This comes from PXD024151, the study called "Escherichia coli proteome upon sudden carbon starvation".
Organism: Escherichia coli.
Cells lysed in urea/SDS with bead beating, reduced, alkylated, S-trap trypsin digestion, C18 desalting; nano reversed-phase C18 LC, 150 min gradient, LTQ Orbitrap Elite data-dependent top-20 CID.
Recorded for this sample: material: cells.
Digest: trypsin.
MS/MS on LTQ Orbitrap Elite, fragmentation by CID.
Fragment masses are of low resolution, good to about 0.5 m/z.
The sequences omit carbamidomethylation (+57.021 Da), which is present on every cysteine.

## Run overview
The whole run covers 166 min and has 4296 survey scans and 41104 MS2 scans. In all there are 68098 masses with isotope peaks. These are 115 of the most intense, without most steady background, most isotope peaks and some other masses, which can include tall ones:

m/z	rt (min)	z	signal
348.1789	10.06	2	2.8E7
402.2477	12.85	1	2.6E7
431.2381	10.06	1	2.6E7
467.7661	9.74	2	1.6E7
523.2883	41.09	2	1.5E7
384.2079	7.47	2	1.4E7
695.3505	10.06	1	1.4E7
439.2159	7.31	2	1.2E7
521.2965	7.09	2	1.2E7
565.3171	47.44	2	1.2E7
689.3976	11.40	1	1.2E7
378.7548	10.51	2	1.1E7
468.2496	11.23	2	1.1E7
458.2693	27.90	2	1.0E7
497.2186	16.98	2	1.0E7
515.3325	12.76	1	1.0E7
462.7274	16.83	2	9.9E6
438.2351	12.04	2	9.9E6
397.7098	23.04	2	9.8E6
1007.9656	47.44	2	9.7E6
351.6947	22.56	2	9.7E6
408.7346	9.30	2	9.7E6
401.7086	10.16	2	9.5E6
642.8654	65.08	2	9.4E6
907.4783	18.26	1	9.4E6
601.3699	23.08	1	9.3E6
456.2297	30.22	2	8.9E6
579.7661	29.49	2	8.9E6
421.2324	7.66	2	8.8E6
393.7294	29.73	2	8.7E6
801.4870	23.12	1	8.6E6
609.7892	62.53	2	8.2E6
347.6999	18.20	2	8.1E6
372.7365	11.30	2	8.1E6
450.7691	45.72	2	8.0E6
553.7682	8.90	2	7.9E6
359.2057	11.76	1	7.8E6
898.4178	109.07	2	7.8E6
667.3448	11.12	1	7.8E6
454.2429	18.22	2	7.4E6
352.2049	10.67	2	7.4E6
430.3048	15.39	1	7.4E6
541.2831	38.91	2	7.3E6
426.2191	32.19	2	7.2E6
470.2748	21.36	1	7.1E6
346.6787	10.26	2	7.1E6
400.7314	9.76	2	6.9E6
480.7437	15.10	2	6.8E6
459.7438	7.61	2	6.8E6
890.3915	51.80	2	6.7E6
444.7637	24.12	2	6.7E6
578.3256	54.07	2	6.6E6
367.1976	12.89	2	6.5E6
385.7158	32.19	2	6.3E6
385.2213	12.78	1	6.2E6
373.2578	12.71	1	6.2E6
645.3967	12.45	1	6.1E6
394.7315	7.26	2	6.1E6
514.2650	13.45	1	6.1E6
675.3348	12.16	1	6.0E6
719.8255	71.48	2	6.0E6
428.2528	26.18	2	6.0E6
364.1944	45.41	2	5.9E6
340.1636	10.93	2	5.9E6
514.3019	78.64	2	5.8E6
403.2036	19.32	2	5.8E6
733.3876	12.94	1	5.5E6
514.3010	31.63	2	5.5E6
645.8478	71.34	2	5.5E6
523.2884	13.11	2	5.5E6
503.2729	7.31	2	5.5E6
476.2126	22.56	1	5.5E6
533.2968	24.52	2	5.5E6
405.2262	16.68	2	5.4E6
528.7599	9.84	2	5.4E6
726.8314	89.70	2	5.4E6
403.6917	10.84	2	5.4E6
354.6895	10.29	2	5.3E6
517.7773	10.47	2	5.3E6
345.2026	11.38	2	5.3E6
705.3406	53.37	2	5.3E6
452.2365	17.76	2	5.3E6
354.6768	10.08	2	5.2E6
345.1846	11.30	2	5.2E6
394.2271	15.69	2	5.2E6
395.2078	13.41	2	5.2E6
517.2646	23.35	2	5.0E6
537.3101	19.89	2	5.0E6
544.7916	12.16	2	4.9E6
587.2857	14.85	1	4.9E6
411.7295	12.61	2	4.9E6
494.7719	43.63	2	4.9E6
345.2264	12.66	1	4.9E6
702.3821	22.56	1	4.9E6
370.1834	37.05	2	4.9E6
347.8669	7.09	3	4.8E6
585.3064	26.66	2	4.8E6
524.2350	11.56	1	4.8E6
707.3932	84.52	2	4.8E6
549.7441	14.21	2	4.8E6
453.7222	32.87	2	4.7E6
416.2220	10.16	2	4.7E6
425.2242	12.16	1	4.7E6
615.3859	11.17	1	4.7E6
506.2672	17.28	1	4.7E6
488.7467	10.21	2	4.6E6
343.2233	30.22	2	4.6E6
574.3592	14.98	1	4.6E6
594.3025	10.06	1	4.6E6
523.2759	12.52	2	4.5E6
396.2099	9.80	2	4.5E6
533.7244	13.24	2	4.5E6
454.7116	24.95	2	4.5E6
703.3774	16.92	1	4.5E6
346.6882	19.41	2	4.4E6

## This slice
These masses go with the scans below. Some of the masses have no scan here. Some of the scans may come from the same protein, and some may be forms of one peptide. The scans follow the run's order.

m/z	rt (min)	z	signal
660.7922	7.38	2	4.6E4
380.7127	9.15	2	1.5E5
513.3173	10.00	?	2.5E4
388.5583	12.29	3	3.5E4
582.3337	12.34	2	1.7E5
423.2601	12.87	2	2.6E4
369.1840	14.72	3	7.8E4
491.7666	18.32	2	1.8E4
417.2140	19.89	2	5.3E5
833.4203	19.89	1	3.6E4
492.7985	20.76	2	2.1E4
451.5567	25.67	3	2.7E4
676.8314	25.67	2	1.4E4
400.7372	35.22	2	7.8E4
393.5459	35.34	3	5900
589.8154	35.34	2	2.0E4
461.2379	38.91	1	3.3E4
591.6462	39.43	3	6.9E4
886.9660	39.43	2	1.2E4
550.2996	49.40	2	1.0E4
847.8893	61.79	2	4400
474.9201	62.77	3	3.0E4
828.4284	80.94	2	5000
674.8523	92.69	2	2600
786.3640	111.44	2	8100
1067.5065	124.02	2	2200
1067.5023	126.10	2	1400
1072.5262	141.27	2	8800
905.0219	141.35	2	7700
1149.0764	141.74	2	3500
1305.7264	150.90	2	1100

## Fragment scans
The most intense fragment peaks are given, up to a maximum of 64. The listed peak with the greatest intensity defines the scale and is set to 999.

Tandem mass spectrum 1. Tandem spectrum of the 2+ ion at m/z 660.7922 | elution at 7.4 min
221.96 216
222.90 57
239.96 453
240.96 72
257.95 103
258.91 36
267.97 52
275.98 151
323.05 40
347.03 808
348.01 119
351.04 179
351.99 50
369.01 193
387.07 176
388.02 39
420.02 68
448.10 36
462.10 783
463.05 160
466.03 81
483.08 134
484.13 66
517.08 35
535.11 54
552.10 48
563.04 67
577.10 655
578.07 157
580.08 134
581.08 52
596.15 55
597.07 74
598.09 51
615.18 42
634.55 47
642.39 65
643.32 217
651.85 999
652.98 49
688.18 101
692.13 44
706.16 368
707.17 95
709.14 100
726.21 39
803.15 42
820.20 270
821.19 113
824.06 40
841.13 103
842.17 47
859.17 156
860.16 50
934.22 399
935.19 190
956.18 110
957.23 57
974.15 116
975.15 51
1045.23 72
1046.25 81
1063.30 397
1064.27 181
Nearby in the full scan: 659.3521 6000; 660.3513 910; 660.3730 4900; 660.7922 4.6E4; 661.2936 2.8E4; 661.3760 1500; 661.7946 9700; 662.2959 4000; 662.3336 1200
Sequences that fit:
1. EKENNEDDATR (high)
From: Tail-specific protease (prc, P23865)
Annotation: b2-H2O+ = 239.96, b2+ = 257.95, y2+ = 275.98, y3+ = 347.03, b3-H2O+ = 369.01, b3+ = 387.07, b3+ isotope = 388.02, y4+ = 462.10, y4+ isotope = 463.05, b4-H2O+ = 483.08, y5+ = 577.10, y5+ isotope = 578.07, y10++ = 596.15, b5-H2O+ = 597.07, b5+ = 615.18, precursor-H2O++ = 651.85, y6-H2O+ = 688.18, y6+ = 706.16, y6+ isotope = 707.17, b6-H2O+ = 726.21, y7-NH3+ = 803.15, y7+ = 820.20, y7+ isotope = 821.19, b7-H2O+ = 841.13, b7+ = 859.17, b7+ isotope = 860.16, y8+ = 934.22, y8+ isotope = 935.19, b8-H2O+ = 956.18, b8+ = 974.15, b8+ isotope = 975.15, y9-NH3+ = 1046.25, y9+ = 1063.30, y9+ isotope = 1064.27

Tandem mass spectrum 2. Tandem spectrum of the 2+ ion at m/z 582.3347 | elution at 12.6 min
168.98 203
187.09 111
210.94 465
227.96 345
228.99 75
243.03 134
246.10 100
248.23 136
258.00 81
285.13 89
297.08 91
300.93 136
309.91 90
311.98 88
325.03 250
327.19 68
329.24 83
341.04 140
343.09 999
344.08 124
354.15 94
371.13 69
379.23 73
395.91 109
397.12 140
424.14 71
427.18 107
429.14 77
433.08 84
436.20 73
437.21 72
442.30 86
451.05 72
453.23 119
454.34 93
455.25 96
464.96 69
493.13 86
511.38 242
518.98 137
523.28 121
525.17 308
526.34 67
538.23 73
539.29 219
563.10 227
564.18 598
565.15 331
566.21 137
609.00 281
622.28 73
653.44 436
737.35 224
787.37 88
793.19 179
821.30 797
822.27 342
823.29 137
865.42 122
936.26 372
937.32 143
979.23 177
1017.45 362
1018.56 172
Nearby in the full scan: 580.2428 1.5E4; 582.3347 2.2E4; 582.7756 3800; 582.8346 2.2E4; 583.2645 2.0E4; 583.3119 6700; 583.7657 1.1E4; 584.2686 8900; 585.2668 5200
Sequences that fit:
1. ARPAEQPAPVK (high)
From: Tail-specific protease (prc, P23865)
Annotation: b2-NH3+ = 210.94, b2+ = 227.96, y2+ = 246.10, a3+ = 297.08, b3+ = 325.03, b6++ = 327.19, y3+ = 343.09, b4-NH3+ = 379.23, y4-NH3+ = 397.12, y5+ = 511.38, b5+ = 525.17, b5+ isotope = 526.34, y6-NH3+ = 622.28, b6+ = 653.44, b8+ = 821.30, b8+ isotope = 822.27, y9+ = 936.26, y9+ isotope = 937.32, b10+ = 1017.45, b10+ isotope = 1018.56

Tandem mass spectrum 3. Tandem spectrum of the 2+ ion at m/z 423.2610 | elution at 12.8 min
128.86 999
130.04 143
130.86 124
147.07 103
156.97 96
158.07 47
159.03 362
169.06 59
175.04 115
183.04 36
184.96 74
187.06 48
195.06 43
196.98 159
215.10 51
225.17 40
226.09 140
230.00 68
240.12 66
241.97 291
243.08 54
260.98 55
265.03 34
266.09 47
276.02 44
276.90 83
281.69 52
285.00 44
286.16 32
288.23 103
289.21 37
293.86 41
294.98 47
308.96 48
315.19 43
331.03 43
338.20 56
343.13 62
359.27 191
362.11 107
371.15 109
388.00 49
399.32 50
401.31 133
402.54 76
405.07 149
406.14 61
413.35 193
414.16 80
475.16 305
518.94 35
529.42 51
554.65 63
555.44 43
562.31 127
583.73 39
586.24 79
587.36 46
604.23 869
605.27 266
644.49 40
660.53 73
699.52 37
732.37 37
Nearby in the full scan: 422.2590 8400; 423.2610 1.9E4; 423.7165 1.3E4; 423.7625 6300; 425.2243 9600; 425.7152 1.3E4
Sequences that fit:
1. LKEITGGK (high)
From: Quinone oxidoreductase 1 (qorA, P28304)
Annotation: y1+ = 147.07, y2-NH3+ = 187.06, b2-NH3+ = 225.17, b2+ = 241.97, y3+ = 260.98, a3+ = 343.13, y4+ = 362.11, b3+ = 371.15, y5+ = 475.16, y6-H2O+ = 586.24, y6+ = 604.23, y6+ isotope = 605.27, y7+ = 732.37

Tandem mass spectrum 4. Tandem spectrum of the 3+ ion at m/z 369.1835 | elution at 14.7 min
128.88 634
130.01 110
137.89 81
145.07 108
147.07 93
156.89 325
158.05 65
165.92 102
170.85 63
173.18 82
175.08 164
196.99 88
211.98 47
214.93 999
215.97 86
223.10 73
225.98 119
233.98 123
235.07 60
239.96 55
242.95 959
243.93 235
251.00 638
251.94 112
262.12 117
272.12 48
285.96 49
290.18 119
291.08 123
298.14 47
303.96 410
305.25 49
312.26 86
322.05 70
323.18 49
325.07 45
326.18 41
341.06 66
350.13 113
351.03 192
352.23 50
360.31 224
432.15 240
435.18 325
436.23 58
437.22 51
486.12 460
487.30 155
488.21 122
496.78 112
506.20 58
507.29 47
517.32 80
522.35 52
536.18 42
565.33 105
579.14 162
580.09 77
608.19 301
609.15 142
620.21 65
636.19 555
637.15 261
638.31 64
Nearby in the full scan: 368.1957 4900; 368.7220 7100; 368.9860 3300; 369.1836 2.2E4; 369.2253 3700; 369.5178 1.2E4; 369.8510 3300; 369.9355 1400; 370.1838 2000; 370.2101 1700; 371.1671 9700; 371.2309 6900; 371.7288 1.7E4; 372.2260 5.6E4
Sequences that fit:
1. IEDKNAMER (high)
From: Uncharacterized protein YciO (yciO, P0AFR4)
Annotation: y1-H2O+ = 156.89, y1+ = 175.08, a2+ = 214.93, b2+ = 242.95, y2+ = 303.96, y7++ = 432.15, y3+ = 435.18, y3+ isotope = 436.23, b4+ = 486.12, b4+ isotope = 487.30, y8++ = 496.78, y4+ = 506.20, y5+ = 620.21

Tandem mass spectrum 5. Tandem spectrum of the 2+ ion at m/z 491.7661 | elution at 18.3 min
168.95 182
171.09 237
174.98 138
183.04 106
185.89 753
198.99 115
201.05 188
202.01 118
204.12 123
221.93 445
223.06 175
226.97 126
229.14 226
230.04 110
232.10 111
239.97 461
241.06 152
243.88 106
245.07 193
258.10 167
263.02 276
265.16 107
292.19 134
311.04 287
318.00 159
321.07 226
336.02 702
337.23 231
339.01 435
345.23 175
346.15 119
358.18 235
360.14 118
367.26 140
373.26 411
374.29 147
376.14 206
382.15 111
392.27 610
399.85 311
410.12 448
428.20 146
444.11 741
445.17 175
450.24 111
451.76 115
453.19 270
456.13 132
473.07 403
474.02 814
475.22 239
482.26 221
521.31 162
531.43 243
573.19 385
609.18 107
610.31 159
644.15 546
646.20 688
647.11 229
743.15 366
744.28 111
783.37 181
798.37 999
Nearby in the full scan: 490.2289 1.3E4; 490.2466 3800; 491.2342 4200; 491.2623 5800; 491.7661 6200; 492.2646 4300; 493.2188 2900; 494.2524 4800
Sequences that fit:
1. [-17.0265]-QKVAEAPEK (high)
From: Mechanosensitive channel MscK (mscK, P77338)
Annotation: b2+ = 239.97, a3+ = 311.04, b3-H2O+ = 321.07, b3+ = 339.01, y3+ = 373.26, y3+ isotope = 374.29, b4+ = 410.12, y4+ = 444.11, y4+ isotope = 445.17, y5+ = 573.19, y6+ = 644.15, y7+ = 743.15, y7+ isotope = 744.28

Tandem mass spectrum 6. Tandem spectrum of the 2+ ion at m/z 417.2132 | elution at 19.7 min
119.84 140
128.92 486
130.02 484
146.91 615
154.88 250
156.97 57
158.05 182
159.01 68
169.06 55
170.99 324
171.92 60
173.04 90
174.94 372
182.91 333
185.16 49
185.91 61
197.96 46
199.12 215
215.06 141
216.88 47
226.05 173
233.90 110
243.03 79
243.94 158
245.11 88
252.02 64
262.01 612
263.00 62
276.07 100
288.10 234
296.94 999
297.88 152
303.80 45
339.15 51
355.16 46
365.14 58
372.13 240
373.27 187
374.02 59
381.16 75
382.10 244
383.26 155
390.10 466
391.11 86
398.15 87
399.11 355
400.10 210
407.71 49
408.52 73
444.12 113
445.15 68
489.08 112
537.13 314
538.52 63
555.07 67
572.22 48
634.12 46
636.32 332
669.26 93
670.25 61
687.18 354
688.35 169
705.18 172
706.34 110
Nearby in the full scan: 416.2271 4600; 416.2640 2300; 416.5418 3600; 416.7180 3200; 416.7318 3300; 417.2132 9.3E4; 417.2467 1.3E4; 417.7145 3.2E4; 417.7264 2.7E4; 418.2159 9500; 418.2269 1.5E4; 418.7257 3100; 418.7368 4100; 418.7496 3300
Sequences that fit:
1. [-17.0265]-QANFKDK (high)
From: Acid stress chaperone HdeA (hdeA, P0AET0)
Annotation: F immonium = 119.84, y1-H2O+ = 128.92, y1+ = 146.91, a2+ = 154.88, b2+ = 182.91, y2-H2O+ = 243.94, y2+ = 262.01, b3+ = 296.94, y3+ = 390.10, y3+ isotope = 391.11, b4+ = 444.12, y4+ = 537.13, b5-NH3+ = 555.07, b5+ = 572.22, y5-NH3+ = 634.12, b6+ = 687.18, b6+ isotope = 688.35, y6-NH3+ = 705.18

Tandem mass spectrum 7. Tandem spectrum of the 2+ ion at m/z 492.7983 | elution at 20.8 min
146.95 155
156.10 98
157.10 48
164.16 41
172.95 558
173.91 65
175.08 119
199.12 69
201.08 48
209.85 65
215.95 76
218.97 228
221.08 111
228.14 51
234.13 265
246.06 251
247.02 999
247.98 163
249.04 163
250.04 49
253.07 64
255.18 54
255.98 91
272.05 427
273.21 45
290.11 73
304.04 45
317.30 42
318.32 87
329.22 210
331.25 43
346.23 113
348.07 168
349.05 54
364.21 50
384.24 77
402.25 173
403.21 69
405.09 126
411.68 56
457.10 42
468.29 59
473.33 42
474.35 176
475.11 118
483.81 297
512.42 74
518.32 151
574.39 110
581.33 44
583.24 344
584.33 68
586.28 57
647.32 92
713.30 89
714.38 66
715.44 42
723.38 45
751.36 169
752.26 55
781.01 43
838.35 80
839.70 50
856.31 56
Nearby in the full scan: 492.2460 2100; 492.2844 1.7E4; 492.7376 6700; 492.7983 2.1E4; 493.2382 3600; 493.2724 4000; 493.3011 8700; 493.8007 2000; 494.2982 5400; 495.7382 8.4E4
Sequences that fit:
1. LRELAPASK (high)
From: Alanine racemase, biosynthetic (alr, P0A6B4)
Annotation: y1+ = 146.95, y2+ = 234.13, b2-NH3+ = 253.07, y4-H2O+ = 384.24, y4+ = 402.25, y5+ = 473.33, precursor-H2O++ = 483.81, b4+ = 512.42, b5+ = 583.24, b5+ isotope = 584.33, y6+ = 586.28, a7+ = 723.38, b7+ = 751.36, b7+ isotope = 752.26, b8+ = 838.35

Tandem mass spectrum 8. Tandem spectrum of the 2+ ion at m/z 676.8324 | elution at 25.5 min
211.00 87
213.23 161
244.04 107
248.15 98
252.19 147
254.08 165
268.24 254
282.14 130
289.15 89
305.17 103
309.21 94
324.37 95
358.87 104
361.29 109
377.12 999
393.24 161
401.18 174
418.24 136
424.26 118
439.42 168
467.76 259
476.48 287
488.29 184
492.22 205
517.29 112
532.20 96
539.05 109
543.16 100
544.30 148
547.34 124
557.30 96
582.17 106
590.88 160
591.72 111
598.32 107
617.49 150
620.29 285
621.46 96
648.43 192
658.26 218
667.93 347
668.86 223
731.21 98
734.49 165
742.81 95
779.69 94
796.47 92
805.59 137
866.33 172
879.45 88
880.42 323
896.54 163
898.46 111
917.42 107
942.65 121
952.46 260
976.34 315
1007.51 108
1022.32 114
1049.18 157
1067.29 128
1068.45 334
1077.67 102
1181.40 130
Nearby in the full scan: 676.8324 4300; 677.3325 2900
Sequences that fit:
1. ATIDSMNKDTTR (high)
From: Uncharacterized protein YcgB (ycgB, P29013)
Annotation: y3+ = 377.12, b4+ = 401.18, b5+ = 488.29, y4+ = 492.22, y10++ = 590.88, y5+ = 620.29, y5+ isotope = 621.46, precursor-H2O++ = 667.93, y6+ = 734.49, y8+ = 952.46, b9+ = 976.34

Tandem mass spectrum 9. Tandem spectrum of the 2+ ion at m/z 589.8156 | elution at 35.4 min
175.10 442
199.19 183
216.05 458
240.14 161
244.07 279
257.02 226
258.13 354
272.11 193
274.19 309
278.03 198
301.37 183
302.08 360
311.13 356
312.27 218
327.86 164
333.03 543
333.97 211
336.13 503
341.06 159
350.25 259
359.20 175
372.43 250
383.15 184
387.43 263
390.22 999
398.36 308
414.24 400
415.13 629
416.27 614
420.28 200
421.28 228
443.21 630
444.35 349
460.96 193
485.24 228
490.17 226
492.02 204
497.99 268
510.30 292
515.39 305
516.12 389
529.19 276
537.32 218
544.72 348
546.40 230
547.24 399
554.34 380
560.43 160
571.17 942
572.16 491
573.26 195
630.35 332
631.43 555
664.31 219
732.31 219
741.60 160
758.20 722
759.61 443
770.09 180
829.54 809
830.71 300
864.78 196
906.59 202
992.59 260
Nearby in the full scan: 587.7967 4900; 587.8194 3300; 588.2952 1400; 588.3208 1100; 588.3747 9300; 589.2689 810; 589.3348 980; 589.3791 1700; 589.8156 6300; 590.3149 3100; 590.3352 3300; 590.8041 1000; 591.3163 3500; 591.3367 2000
Sequences that fit:
1. GEYAQDKLVR (high)
From: dTDP-4-dehydrorhamnose 3,5-epimerase (rfbC, P37745)
Annotation: y1+ = 175.10, y2+ = 274.19, b3+ = 350.25, b4+ = 421.28, y4+ = 515.39, y5+ = 630.35, b6+ = 664.31, y7+ = 829.54, y7+ isotope = 830.71, y8+ = 992.59

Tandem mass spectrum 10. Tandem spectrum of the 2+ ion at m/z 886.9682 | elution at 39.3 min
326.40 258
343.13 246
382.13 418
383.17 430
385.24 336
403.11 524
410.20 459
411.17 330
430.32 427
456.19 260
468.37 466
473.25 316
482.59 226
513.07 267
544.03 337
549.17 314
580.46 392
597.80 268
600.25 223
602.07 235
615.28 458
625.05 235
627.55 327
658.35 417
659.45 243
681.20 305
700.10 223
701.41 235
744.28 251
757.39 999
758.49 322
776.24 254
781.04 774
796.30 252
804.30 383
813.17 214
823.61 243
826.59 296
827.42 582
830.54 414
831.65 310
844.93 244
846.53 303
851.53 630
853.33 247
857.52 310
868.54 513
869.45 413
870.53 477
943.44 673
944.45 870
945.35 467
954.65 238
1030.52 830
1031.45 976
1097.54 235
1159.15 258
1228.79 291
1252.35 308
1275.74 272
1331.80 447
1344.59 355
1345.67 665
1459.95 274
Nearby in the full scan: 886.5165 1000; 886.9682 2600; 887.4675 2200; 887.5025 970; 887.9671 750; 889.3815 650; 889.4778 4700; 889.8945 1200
Sequences that fit:
1. IVTEGDKSSVVNNPTGR (high)
From: Stationary-phase-induced ribosome-associated protein (sra, P68193)
Annotation: y4+ = 430.32, b6+ = 615.28, y6+ = 658.35, y7+ = 757.39, y7+ isotope = 758.49, y15++ = 781.04, y16++ or b8+ = 830.54, y9+ = 943.44, y10+ = 1030.52, b11-H2O+ = 1097.54

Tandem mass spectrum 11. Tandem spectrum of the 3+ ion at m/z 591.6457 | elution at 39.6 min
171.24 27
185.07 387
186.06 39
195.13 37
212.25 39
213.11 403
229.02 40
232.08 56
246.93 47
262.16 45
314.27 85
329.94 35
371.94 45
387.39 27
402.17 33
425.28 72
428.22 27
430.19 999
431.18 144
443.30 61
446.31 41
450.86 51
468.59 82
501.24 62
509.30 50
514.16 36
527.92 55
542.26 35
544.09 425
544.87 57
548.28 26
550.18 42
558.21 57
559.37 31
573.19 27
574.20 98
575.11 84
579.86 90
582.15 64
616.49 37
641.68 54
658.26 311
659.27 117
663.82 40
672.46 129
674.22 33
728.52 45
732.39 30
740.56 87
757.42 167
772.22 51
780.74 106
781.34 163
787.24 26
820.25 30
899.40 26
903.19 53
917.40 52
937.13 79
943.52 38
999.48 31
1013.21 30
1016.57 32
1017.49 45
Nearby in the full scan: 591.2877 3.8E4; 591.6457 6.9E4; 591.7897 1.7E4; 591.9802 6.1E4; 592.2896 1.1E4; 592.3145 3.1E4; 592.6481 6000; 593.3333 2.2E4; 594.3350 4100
The same neutral mass as scan 10, in a different charge state and at about the same time. Shared peaks include that scan's y4+, y6+, y7+, y9+ and y15++.
Sequences that fit:
1. IVTEGDKSSVVNNPTGR (high)
From: Stationary-phase-induced ribosome-associated protein (sra, P68193)
Annotation: a2+ = 185.07, b2-H2O+ = 195.13, b2+ = 213.11, y2+ = 232.08, b3+ = 314.27, y4+ = 430.19, y4+ isotope = 431.18, b4+ = 443.30, y5+ = 544.09, b11++ = 558.21, y11++ = 579.86, y6+ = 658.26, y6+ isotope = 659.27, b13++ = 672.46, y7+ = 757.42, y15++ = 781.34, b9-H2O+ = 899.40, b9+ = 917.40, y9+ = 943.52, b10-NH3+ = 999.48, b10+ = 1016.57

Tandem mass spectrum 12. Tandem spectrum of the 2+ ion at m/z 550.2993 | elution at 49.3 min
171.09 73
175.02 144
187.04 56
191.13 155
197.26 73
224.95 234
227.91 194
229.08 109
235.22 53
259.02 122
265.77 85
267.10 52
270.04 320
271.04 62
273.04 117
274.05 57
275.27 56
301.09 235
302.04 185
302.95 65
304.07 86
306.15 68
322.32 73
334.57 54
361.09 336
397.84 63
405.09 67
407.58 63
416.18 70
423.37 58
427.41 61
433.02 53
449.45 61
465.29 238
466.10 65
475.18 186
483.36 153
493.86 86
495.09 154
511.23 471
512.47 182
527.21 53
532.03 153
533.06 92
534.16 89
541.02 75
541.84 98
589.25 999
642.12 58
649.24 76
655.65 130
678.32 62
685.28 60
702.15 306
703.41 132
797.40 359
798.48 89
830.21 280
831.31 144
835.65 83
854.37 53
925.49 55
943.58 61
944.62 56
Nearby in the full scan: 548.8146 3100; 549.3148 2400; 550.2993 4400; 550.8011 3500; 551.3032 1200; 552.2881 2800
Sequences that fit:
1. GLVQINNGER (high)
From: HTH-type transcriptional repressor NanR (nanR, Q8X4W4)
Annotation: b2+ = 171.09, y1+ = 175.02, b3+ = 270.04, y2+ = 304.07, y3+ = 361.09, y8++ = 465.29, y4+ = 475.18, b5+ = 511.23, y5+ = 589.25, y6-NH3+ = 685.28, y6+ = 702.15, y7+ = 830.21, y7+ isotope = 831.31, b9+ = 925.49

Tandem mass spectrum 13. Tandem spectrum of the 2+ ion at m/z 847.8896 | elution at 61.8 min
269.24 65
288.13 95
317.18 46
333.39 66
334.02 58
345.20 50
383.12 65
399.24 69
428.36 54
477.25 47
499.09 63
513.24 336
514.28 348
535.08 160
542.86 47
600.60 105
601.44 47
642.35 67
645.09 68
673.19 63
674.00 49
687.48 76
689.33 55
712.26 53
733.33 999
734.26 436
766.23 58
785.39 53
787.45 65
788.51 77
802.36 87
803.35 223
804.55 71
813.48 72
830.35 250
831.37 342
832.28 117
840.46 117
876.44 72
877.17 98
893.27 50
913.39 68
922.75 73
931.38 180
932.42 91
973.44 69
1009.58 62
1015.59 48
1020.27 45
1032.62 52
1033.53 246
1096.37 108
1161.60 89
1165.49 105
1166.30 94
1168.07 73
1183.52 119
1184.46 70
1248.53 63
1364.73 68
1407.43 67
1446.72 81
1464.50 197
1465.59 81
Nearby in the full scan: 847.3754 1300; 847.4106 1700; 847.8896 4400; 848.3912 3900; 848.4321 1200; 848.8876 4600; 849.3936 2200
Sequences that fit:
1. NAFDSQTEDSSPAIGR (high)
From: HTH-type transcriptional repressor NanR (nanR, Q8X4W4)
Annotation: y3+ = 345.20, y4-NH3+ = 399.24, y5+ = 513.24, b5+ = 535.08, b6-H2O+ = 645.09, y8-NH3+ = 785.39, y8+ = 802.36, b8+ = 893.27, y9-H2O+ = 913.39, y9+ = 931.38, y9+ isotope = 932.42, b11-NH3+ = 1165.49, b11-NH3+ isotope = 1166.30

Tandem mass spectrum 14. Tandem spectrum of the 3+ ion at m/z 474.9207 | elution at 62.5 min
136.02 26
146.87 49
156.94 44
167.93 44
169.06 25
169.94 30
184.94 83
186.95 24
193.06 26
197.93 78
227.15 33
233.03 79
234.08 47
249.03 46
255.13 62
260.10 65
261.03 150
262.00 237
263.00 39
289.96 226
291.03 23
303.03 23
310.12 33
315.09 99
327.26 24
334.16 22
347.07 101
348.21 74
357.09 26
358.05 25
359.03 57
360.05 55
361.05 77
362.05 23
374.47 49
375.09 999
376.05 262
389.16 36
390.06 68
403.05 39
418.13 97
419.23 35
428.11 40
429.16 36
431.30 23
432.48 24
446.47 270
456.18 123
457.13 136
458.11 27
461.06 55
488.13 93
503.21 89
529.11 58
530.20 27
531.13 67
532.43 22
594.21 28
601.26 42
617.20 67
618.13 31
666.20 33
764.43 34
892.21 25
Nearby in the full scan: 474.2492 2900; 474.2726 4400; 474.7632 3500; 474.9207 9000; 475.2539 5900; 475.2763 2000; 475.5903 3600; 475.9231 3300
Sequences that fit:
1. GAS[-18.0106]GYLPEHTLPAK (medium)
From: Glycerophosphodiester phosphodiesterase, periplasmic (glpQ, P09394), if the peptide is right
Annotation: Y immonium = 136.02, y1+ = 146.87, a3+ = 169.94, b3+ = 197.93, b4+ = 255.13, y3+ = 315.09, b5+ = 418.13, b5+ isotope = 419.23, y4+ = 428.11, y8++ = 446.47, y13+++ = 456.18, y9++ or a6+ = 503.21, y5+ = 529.11, y5+ isotope = 530.20, b6+ = 531.13, y6+ = 666.20

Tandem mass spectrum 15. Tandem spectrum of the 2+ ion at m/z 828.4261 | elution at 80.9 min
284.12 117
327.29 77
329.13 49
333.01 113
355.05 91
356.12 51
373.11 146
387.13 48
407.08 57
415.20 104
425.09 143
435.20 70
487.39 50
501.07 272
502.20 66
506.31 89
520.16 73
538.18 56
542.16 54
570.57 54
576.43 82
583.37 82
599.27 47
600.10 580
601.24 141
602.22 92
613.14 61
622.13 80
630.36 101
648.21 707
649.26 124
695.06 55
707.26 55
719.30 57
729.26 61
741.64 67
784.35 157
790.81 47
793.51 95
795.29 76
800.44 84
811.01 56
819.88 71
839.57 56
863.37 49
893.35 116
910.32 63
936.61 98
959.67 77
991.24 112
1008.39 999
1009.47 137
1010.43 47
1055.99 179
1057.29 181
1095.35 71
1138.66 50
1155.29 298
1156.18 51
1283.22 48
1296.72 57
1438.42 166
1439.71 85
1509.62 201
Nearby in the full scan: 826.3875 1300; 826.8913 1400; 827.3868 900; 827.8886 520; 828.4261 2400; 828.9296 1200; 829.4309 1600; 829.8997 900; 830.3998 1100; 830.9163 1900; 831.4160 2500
Sequences that fit:
1. RTDLNPPVDFPADAK (high)
From: UDP-3-O-acyl-N-acetylglucosamine deacetylase (lpxC, P0A727)
Annotation: y3+ = 333.01, b3-H2O+ = 355.05, b3+ = 373.11, y4-NH3+ = 387.13, y5+ = 501.07, y5+ isotope = 502.20, b5+ = 600.10, b5+ isotope = 601.24, y6+ = 648.21, y6+ isotope = 649.26, b8+ = 893.35, b9+ = 1008.39, b9+ isotope = 1009.47, b13+ = 1438.42, b14+ = 1509.62

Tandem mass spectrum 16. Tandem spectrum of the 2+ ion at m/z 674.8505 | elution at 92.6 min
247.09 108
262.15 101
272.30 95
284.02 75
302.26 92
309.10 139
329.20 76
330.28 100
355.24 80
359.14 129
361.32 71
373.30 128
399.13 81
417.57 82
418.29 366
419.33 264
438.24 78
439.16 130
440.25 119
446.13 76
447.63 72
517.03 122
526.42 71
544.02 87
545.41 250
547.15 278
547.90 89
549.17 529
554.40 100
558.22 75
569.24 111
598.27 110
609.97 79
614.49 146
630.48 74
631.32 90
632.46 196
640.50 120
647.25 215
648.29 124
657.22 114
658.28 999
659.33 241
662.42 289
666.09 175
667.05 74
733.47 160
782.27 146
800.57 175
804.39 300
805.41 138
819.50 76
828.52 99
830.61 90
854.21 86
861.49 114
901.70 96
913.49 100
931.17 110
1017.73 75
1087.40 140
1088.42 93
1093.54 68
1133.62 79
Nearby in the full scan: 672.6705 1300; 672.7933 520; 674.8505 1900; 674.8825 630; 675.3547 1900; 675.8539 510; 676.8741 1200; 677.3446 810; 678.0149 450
Sequences that fit:
1. SQTEVAAIMGVSR (high)
From: Uncharacterized transcriptional regulator YjhU (yjhU, P39356)
Annotation: y2+ = 262.15, y3+ = 361.32, y4+ = 418.29, b4+ = 446.13, y10++ = 517.03, b5+ = 545.41, y5+ = 549.17, b6-H2O+ = 598.27, y6+ = 662.42, precursor-H2O++ = 666.09, y7+ = 733.47, b8+ = 800.57, y8+ = 804.39, y8+ isotope = 805.41, b9-H2O+ = 913.49, b11+ = 1087.40, b11+ isotope = 1088.42, y11+ = 1133.62

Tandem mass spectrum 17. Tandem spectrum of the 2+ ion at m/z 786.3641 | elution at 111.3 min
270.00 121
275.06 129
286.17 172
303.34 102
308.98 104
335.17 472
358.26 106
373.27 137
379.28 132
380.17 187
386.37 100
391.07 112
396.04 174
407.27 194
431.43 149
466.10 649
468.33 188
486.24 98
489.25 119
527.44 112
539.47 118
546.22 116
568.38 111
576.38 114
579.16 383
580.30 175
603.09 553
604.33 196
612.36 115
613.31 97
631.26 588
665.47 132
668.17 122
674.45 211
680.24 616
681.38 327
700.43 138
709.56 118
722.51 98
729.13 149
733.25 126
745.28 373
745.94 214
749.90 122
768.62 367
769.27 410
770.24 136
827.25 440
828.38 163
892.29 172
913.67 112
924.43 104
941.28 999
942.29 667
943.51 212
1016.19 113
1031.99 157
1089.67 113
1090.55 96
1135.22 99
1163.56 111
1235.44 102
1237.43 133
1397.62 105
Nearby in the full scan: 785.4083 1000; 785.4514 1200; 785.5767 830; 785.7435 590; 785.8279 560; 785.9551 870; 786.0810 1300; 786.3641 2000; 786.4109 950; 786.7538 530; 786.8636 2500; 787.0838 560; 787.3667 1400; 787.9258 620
Sequences that fit:
1. [-17.0265]-QLPDGHNFTLMCR (high)
From: Uncharacterized protein YciO (yciO, P0AFR4)
Annotation: y2+ = 335.17, b7++ = 373.27, y3+ = 466.10, y9++ = 568.38, y4+ = 579.16, y4+ isotope = 580.30, b6+ = 631.26, y11++ = 674.45, y5+ = 680.24, y5+ isotope = 681.38, b7+ = 745.28, y6+ = 827.25, y6+ isotope = 828.38, b8+ = 892.29, y7+ = 941.28, y7+ isotope = 942.29, b11+ = 1237.43, b12+ = 1397.62

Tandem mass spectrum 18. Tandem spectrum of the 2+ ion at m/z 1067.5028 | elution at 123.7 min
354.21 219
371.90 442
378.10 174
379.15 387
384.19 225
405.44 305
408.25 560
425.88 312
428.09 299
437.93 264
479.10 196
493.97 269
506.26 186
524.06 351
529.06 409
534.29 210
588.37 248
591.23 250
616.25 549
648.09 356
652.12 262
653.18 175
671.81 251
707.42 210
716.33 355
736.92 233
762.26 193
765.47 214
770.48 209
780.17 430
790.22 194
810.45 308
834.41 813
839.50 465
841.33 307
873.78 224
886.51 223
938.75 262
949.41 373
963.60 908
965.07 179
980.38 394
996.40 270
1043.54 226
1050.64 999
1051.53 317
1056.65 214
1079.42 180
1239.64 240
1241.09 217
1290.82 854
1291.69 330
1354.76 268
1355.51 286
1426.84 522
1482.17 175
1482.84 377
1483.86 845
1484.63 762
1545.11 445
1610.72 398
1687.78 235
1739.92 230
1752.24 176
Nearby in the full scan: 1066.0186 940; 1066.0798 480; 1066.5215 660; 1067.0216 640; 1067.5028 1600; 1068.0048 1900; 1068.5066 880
Sequences that fit:
1. AM[+15.9949]AYAQGADYLEQDLVMTK (high)
From: Glycerophosphodiester phosphodiesterase, periplasmic (glpQ, P09394)
Annotation: y3+ = 379.15, b5-H2O+ = 506.26, b5+ = 524.06, y5+ = 591.23, b6+ = 652.12, b8-H2O+ = 762.26, b8+ = 780.17, y7+ = 834.41, y15++ = 841.33, y8+ = 963.60, y10+ = 1239.64, y11+ = 1354.76, y13+ = 1482.84, y14+ = 1610.72

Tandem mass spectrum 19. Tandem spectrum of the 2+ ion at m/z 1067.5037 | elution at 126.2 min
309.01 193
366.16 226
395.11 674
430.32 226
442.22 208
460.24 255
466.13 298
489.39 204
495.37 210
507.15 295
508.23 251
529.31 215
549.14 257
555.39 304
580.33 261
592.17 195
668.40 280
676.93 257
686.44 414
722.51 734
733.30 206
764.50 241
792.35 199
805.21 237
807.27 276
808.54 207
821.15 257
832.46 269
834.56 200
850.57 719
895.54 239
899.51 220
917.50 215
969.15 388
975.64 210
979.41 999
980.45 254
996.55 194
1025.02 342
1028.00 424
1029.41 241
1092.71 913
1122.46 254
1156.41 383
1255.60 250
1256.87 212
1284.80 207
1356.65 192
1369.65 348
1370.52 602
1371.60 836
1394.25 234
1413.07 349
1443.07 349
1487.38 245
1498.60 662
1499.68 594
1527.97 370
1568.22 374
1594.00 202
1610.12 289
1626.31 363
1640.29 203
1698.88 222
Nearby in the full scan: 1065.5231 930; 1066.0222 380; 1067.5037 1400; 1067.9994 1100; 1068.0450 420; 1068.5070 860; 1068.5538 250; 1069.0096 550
Sequences that fit:
1. AMAYAQGADYLEQDLVM[+15.9949]TK (high)
From: Glycerophosphodiester phosphodiesterase, periplasmic (glpQ, P09394)
Annotation: y3+ = 395.11, y6+ = 722.51, b8+ = 764.50, y7-H2O+ = 832.46, y7+ = 850.57, y8+ = 979.41, y8+ isotope = 980.45, y9+ = 1092.71, y10+ = 1255.60, b12+ = 1284.80, y11+ = 1370.52, y13+ = 1498.60, y13+ isotope = 1499.68

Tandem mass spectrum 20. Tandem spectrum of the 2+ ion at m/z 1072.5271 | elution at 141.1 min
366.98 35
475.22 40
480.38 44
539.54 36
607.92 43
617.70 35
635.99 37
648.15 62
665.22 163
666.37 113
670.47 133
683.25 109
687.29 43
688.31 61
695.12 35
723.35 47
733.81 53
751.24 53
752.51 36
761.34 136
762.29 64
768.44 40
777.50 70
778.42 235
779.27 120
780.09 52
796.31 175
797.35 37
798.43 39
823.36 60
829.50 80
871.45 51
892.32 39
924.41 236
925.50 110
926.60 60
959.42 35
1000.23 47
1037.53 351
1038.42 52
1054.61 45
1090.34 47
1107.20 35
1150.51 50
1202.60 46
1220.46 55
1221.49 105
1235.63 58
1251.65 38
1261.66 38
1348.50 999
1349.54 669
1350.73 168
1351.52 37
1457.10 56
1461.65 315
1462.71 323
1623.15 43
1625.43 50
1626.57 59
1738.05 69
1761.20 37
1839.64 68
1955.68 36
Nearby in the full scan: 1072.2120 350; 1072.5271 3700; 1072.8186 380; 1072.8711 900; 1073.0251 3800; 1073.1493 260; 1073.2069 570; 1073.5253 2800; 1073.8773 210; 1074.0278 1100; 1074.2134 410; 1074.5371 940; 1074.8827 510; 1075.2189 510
Sequences that fit:
1. SGCTNYLPTLITTSDELMK (high)
From: N-acetylglucosamine-6-phosphate deacetylase (nagA, P0AF19)
Annotation: b6-H2O+ = 665.22, b6+ = 683.25, a7+ = 768.44, b7-H2O+ = 778.42, b7+ = 796.31, b7+ isotope = 797.35, y7+ = 823.36, y8+ = 924.41, y8+ isotope = 925.50, y9+ = 1037.53, y9+ isotope = 1038.42, y10+ = 1150.51, b11-H2O+ = 1202.60, b11+ = 1220.46, y11+ = 1251.65, y12+ = 1348.50, y12+ isotope = 1349.54, y13+ = 1461.65, y13+ isotope = 1462.71

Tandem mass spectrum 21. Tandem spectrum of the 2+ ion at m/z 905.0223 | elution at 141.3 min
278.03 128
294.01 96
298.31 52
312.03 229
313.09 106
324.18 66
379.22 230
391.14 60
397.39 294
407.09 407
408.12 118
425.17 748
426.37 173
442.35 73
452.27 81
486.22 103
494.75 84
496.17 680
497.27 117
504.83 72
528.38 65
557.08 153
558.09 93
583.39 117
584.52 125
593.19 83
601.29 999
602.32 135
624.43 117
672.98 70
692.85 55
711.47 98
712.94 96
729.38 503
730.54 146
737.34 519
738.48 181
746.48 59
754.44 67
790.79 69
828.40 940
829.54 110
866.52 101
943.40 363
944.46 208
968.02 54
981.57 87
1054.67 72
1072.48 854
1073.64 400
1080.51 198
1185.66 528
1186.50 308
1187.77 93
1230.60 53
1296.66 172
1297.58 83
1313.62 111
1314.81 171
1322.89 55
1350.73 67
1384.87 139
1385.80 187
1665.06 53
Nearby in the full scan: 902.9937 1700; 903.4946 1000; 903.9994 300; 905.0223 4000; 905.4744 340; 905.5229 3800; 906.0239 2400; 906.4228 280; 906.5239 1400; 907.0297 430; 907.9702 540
Sequences that fit:
1. [-17.0265]-QVTIAQLEDVKPLLMK (high)
From: High-affinity zinc uptake system protein ZnuA (znuA, P39172)
Annotation: y2+ = 278.03, b3-H2O+ = 294.01, b3+ = 312.03, y3+ = 391.14, b4-H2O+ = 407.09, b4+ = 425.17, b4+ isotope = 426.37, y4-H2O+ = 486.22, b5+ = 496.17, b5+ isotope = 497.27, y10++ = 593.19, y5+ = 601.29, y5+ isotope = 602.32, b6+ = 624.43, y12++ = 692.85, y6-H2O+ = 711.47, y6+ = 729.38, y6+ isotope = 730.54, b7+ = 737.34, b7+ isotope = 738.48, y14-H2O++ = 790.79, y7+ = 828.40, y7+ isotope = 829.54, b8+ = 866.52, y8+ = 943.40, y8+ isotope = 944.46, y9+ = 1072.48, y9+ isotope = 1073.64, b10+ = 1080.51, y10+ = 1185.66, y10+ isotope = 1186.50, y11-NH3+ = 1296.66, y11-NH3+ isotope = 1297.58, y11+ = 1313.62, y12+ = 1384.87

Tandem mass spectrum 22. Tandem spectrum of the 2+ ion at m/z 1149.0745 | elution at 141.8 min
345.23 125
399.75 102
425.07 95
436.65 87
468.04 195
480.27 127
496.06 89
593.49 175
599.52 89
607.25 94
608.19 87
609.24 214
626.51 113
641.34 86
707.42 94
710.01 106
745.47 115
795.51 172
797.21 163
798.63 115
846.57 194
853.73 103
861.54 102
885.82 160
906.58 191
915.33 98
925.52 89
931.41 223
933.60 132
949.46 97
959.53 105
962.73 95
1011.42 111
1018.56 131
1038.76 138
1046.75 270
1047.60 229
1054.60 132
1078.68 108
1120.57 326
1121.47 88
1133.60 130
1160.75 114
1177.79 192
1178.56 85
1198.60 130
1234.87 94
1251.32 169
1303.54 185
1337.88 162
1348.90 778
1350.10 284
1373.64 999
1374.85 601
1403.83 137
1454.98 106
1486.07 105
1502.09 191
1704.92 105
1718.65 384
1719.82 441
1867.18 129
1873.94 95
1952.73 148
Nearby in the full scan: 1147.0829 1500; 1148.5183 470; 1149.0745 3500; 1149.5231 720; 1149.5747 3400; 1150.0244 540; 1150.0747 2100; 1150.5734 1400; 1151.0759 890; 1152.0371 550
Sequences that fit:
1. STGADFGCQPVMSLTSSLIAVR (high)
From: Alanine racemase, biosynthetic (alr, P0A6B4)
Annotation: y3+ = 345.23, y7+ = 745.47, y8+ = 846.57, b9-H2O+ = 906.58, y17++ = 933.60, y9+ = 959.53, y10+ = 1046.75, b11+ = 1120.57, b11+ isotope = 1121.47, y11-NH3+ = 1160.75, y11+ = 1177.79, y13+ = 1373.64, y14+ = 1502.09, y16+ = 1718.65, y16+ isotope = 1719.82

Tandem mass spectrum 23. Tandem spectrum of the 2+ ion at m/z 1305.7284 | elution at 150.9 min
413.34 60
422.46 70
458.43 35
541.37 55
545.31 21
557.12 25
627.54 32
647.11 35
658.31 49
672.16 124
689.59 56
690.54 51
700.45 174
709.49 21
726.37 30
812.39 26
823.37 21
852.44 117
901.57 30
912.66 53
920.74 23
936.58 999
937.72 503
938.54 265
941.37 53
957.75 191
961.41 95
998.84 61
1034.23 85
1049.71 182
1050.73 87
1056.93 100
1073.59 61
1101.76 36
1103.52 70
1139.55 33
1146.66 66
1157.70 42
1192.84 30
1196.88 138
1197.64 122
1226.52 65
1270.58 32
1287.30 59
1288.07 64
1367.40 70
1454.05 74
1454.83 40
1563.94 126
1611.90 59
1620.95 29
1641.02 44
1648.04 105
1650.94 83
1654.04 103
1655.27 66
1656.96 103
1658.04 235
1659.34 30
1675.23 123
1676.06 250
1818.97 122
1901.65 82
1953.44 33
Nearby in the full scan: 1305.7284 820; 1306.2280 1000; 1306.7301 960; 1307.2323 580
Sequences that fit:
1. SNGGGALTEAVSLSGLFIPAGPIVQVR (fairly high)
From: Tail-specific protease (prc, P23865)
Annotation: b8+ = 658.31, y18++ = 912.66, y9+ = 936.58, y9+ isotope = 937.72, b11+ = 957.75, y10+ = 1049.71, y10+ isotope = 1050.73, b13+ = 1157.70, y11+ = 1196.88, y14+ = 1454.05, y16+ = 1654.04, b18-H2O+ = 1656.96, b18-NH3+ = 1658.04, b18+ = 1675.23, y19+ = 1953.44

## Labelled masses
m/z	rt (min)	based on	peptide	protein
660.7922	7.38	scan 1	EKENNEDDATR	prc
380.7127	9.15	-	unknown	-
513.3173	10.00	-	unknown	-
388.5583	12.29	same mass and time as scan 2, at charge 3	ARPAEQPAPVK	prc
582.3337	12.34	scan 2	ARPAEQPAPVK	prc
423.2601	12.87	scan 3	LKEITGGK	qorA
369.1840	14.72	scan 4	IEDKNAMER	yciO
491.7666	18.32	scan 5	[-17.0265]-QKVAEAPEK	mscK
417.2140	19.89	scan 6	[-17.0265]-QANFKDK	hdeA
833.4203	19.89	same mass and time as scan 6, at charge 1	[-17.0265]-QANFKDK	hdeA
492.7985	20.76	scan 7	LRELAPASK	alr
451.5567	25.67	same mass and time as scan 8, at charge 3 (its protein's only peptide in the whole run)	ATIDSMNKDTTR	ycgB (rests on one peptide)
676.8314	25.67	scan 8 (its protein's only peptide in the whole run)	ATIDSMNKDTTR	ycgB (rests on one peptide)
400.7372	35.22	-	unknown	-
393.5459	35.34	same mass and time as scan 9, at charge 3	GEYAQDKLVR	rfbC
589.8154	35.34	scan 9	GEYAQDKLVR	rfbC
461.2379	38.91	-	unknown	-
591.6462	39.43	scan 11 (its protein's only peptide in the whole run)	IVTEGDKSSVVNNPTGR	sra (rests on one peptide)
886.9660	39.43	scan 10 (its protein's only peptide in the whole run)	IVTEGDKSSVVNNPTGR	sra (rests on one peptide)
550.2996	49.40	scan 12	GLVQINNGER	nanR
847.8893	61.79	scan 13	NAFDSQTEDSSPAIGR	nanR
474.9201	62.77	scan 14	GAS[-18.0106]GYLPEHTLPAK (uncertain)	glpQ, if the peptide is right
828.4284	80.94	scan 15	RTDLNPPVDFPADAK	lpxC
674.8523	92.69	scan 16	SQTEVAAIMGVSR	yjhU
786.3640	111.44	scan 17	[-17.0265]-QLPDGHNFTLMCR	yciO
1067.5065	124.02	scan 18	AM[+15.9949]AYAQGADYLEQDLVMTK	glpQ
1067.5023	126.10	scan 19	AMAYAQGADYLEQDLVM[+15.9949]TK	glpQ
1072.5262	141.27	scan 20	SGCTNYLPTLITTSDELMK	nagA
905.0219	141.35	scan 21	[-17.0265]-QVTIAQLEDVKPLLMK	znuA
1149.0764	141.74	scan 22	STGADFGCQPVMSLTSSLIAVR	alr
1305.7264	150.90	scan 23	SNGGGALTEAVSLSGLFIPAGPIVQVR	prc

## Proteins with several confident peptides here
- Scans 1, 2 and 23: 3 peptides of Tail-specific protease (prc, P23865). These scans cover residues 394-420, 613-623 and 672-682 of its 682 residues.
- Scans 4 and 17: 2 peptides of Uncharacterized protein YciO (yciO, P0AFR4). These scans cover residues 44-52 and 58-70 of its 206 residues.
- Scans 7 and 22: 2 peptides of Alanine racemase, biosynthetic (alr, P0A6B4). These scans cover residues 20-28 and 224-245 of its 359 residues.
- Scans 12 and 13: 2 peptides of HTH-type transcriptional repressor NanR (nanR, Q8X4W4). These scans cover residues 5-20 and 83-92 of its 263 residues.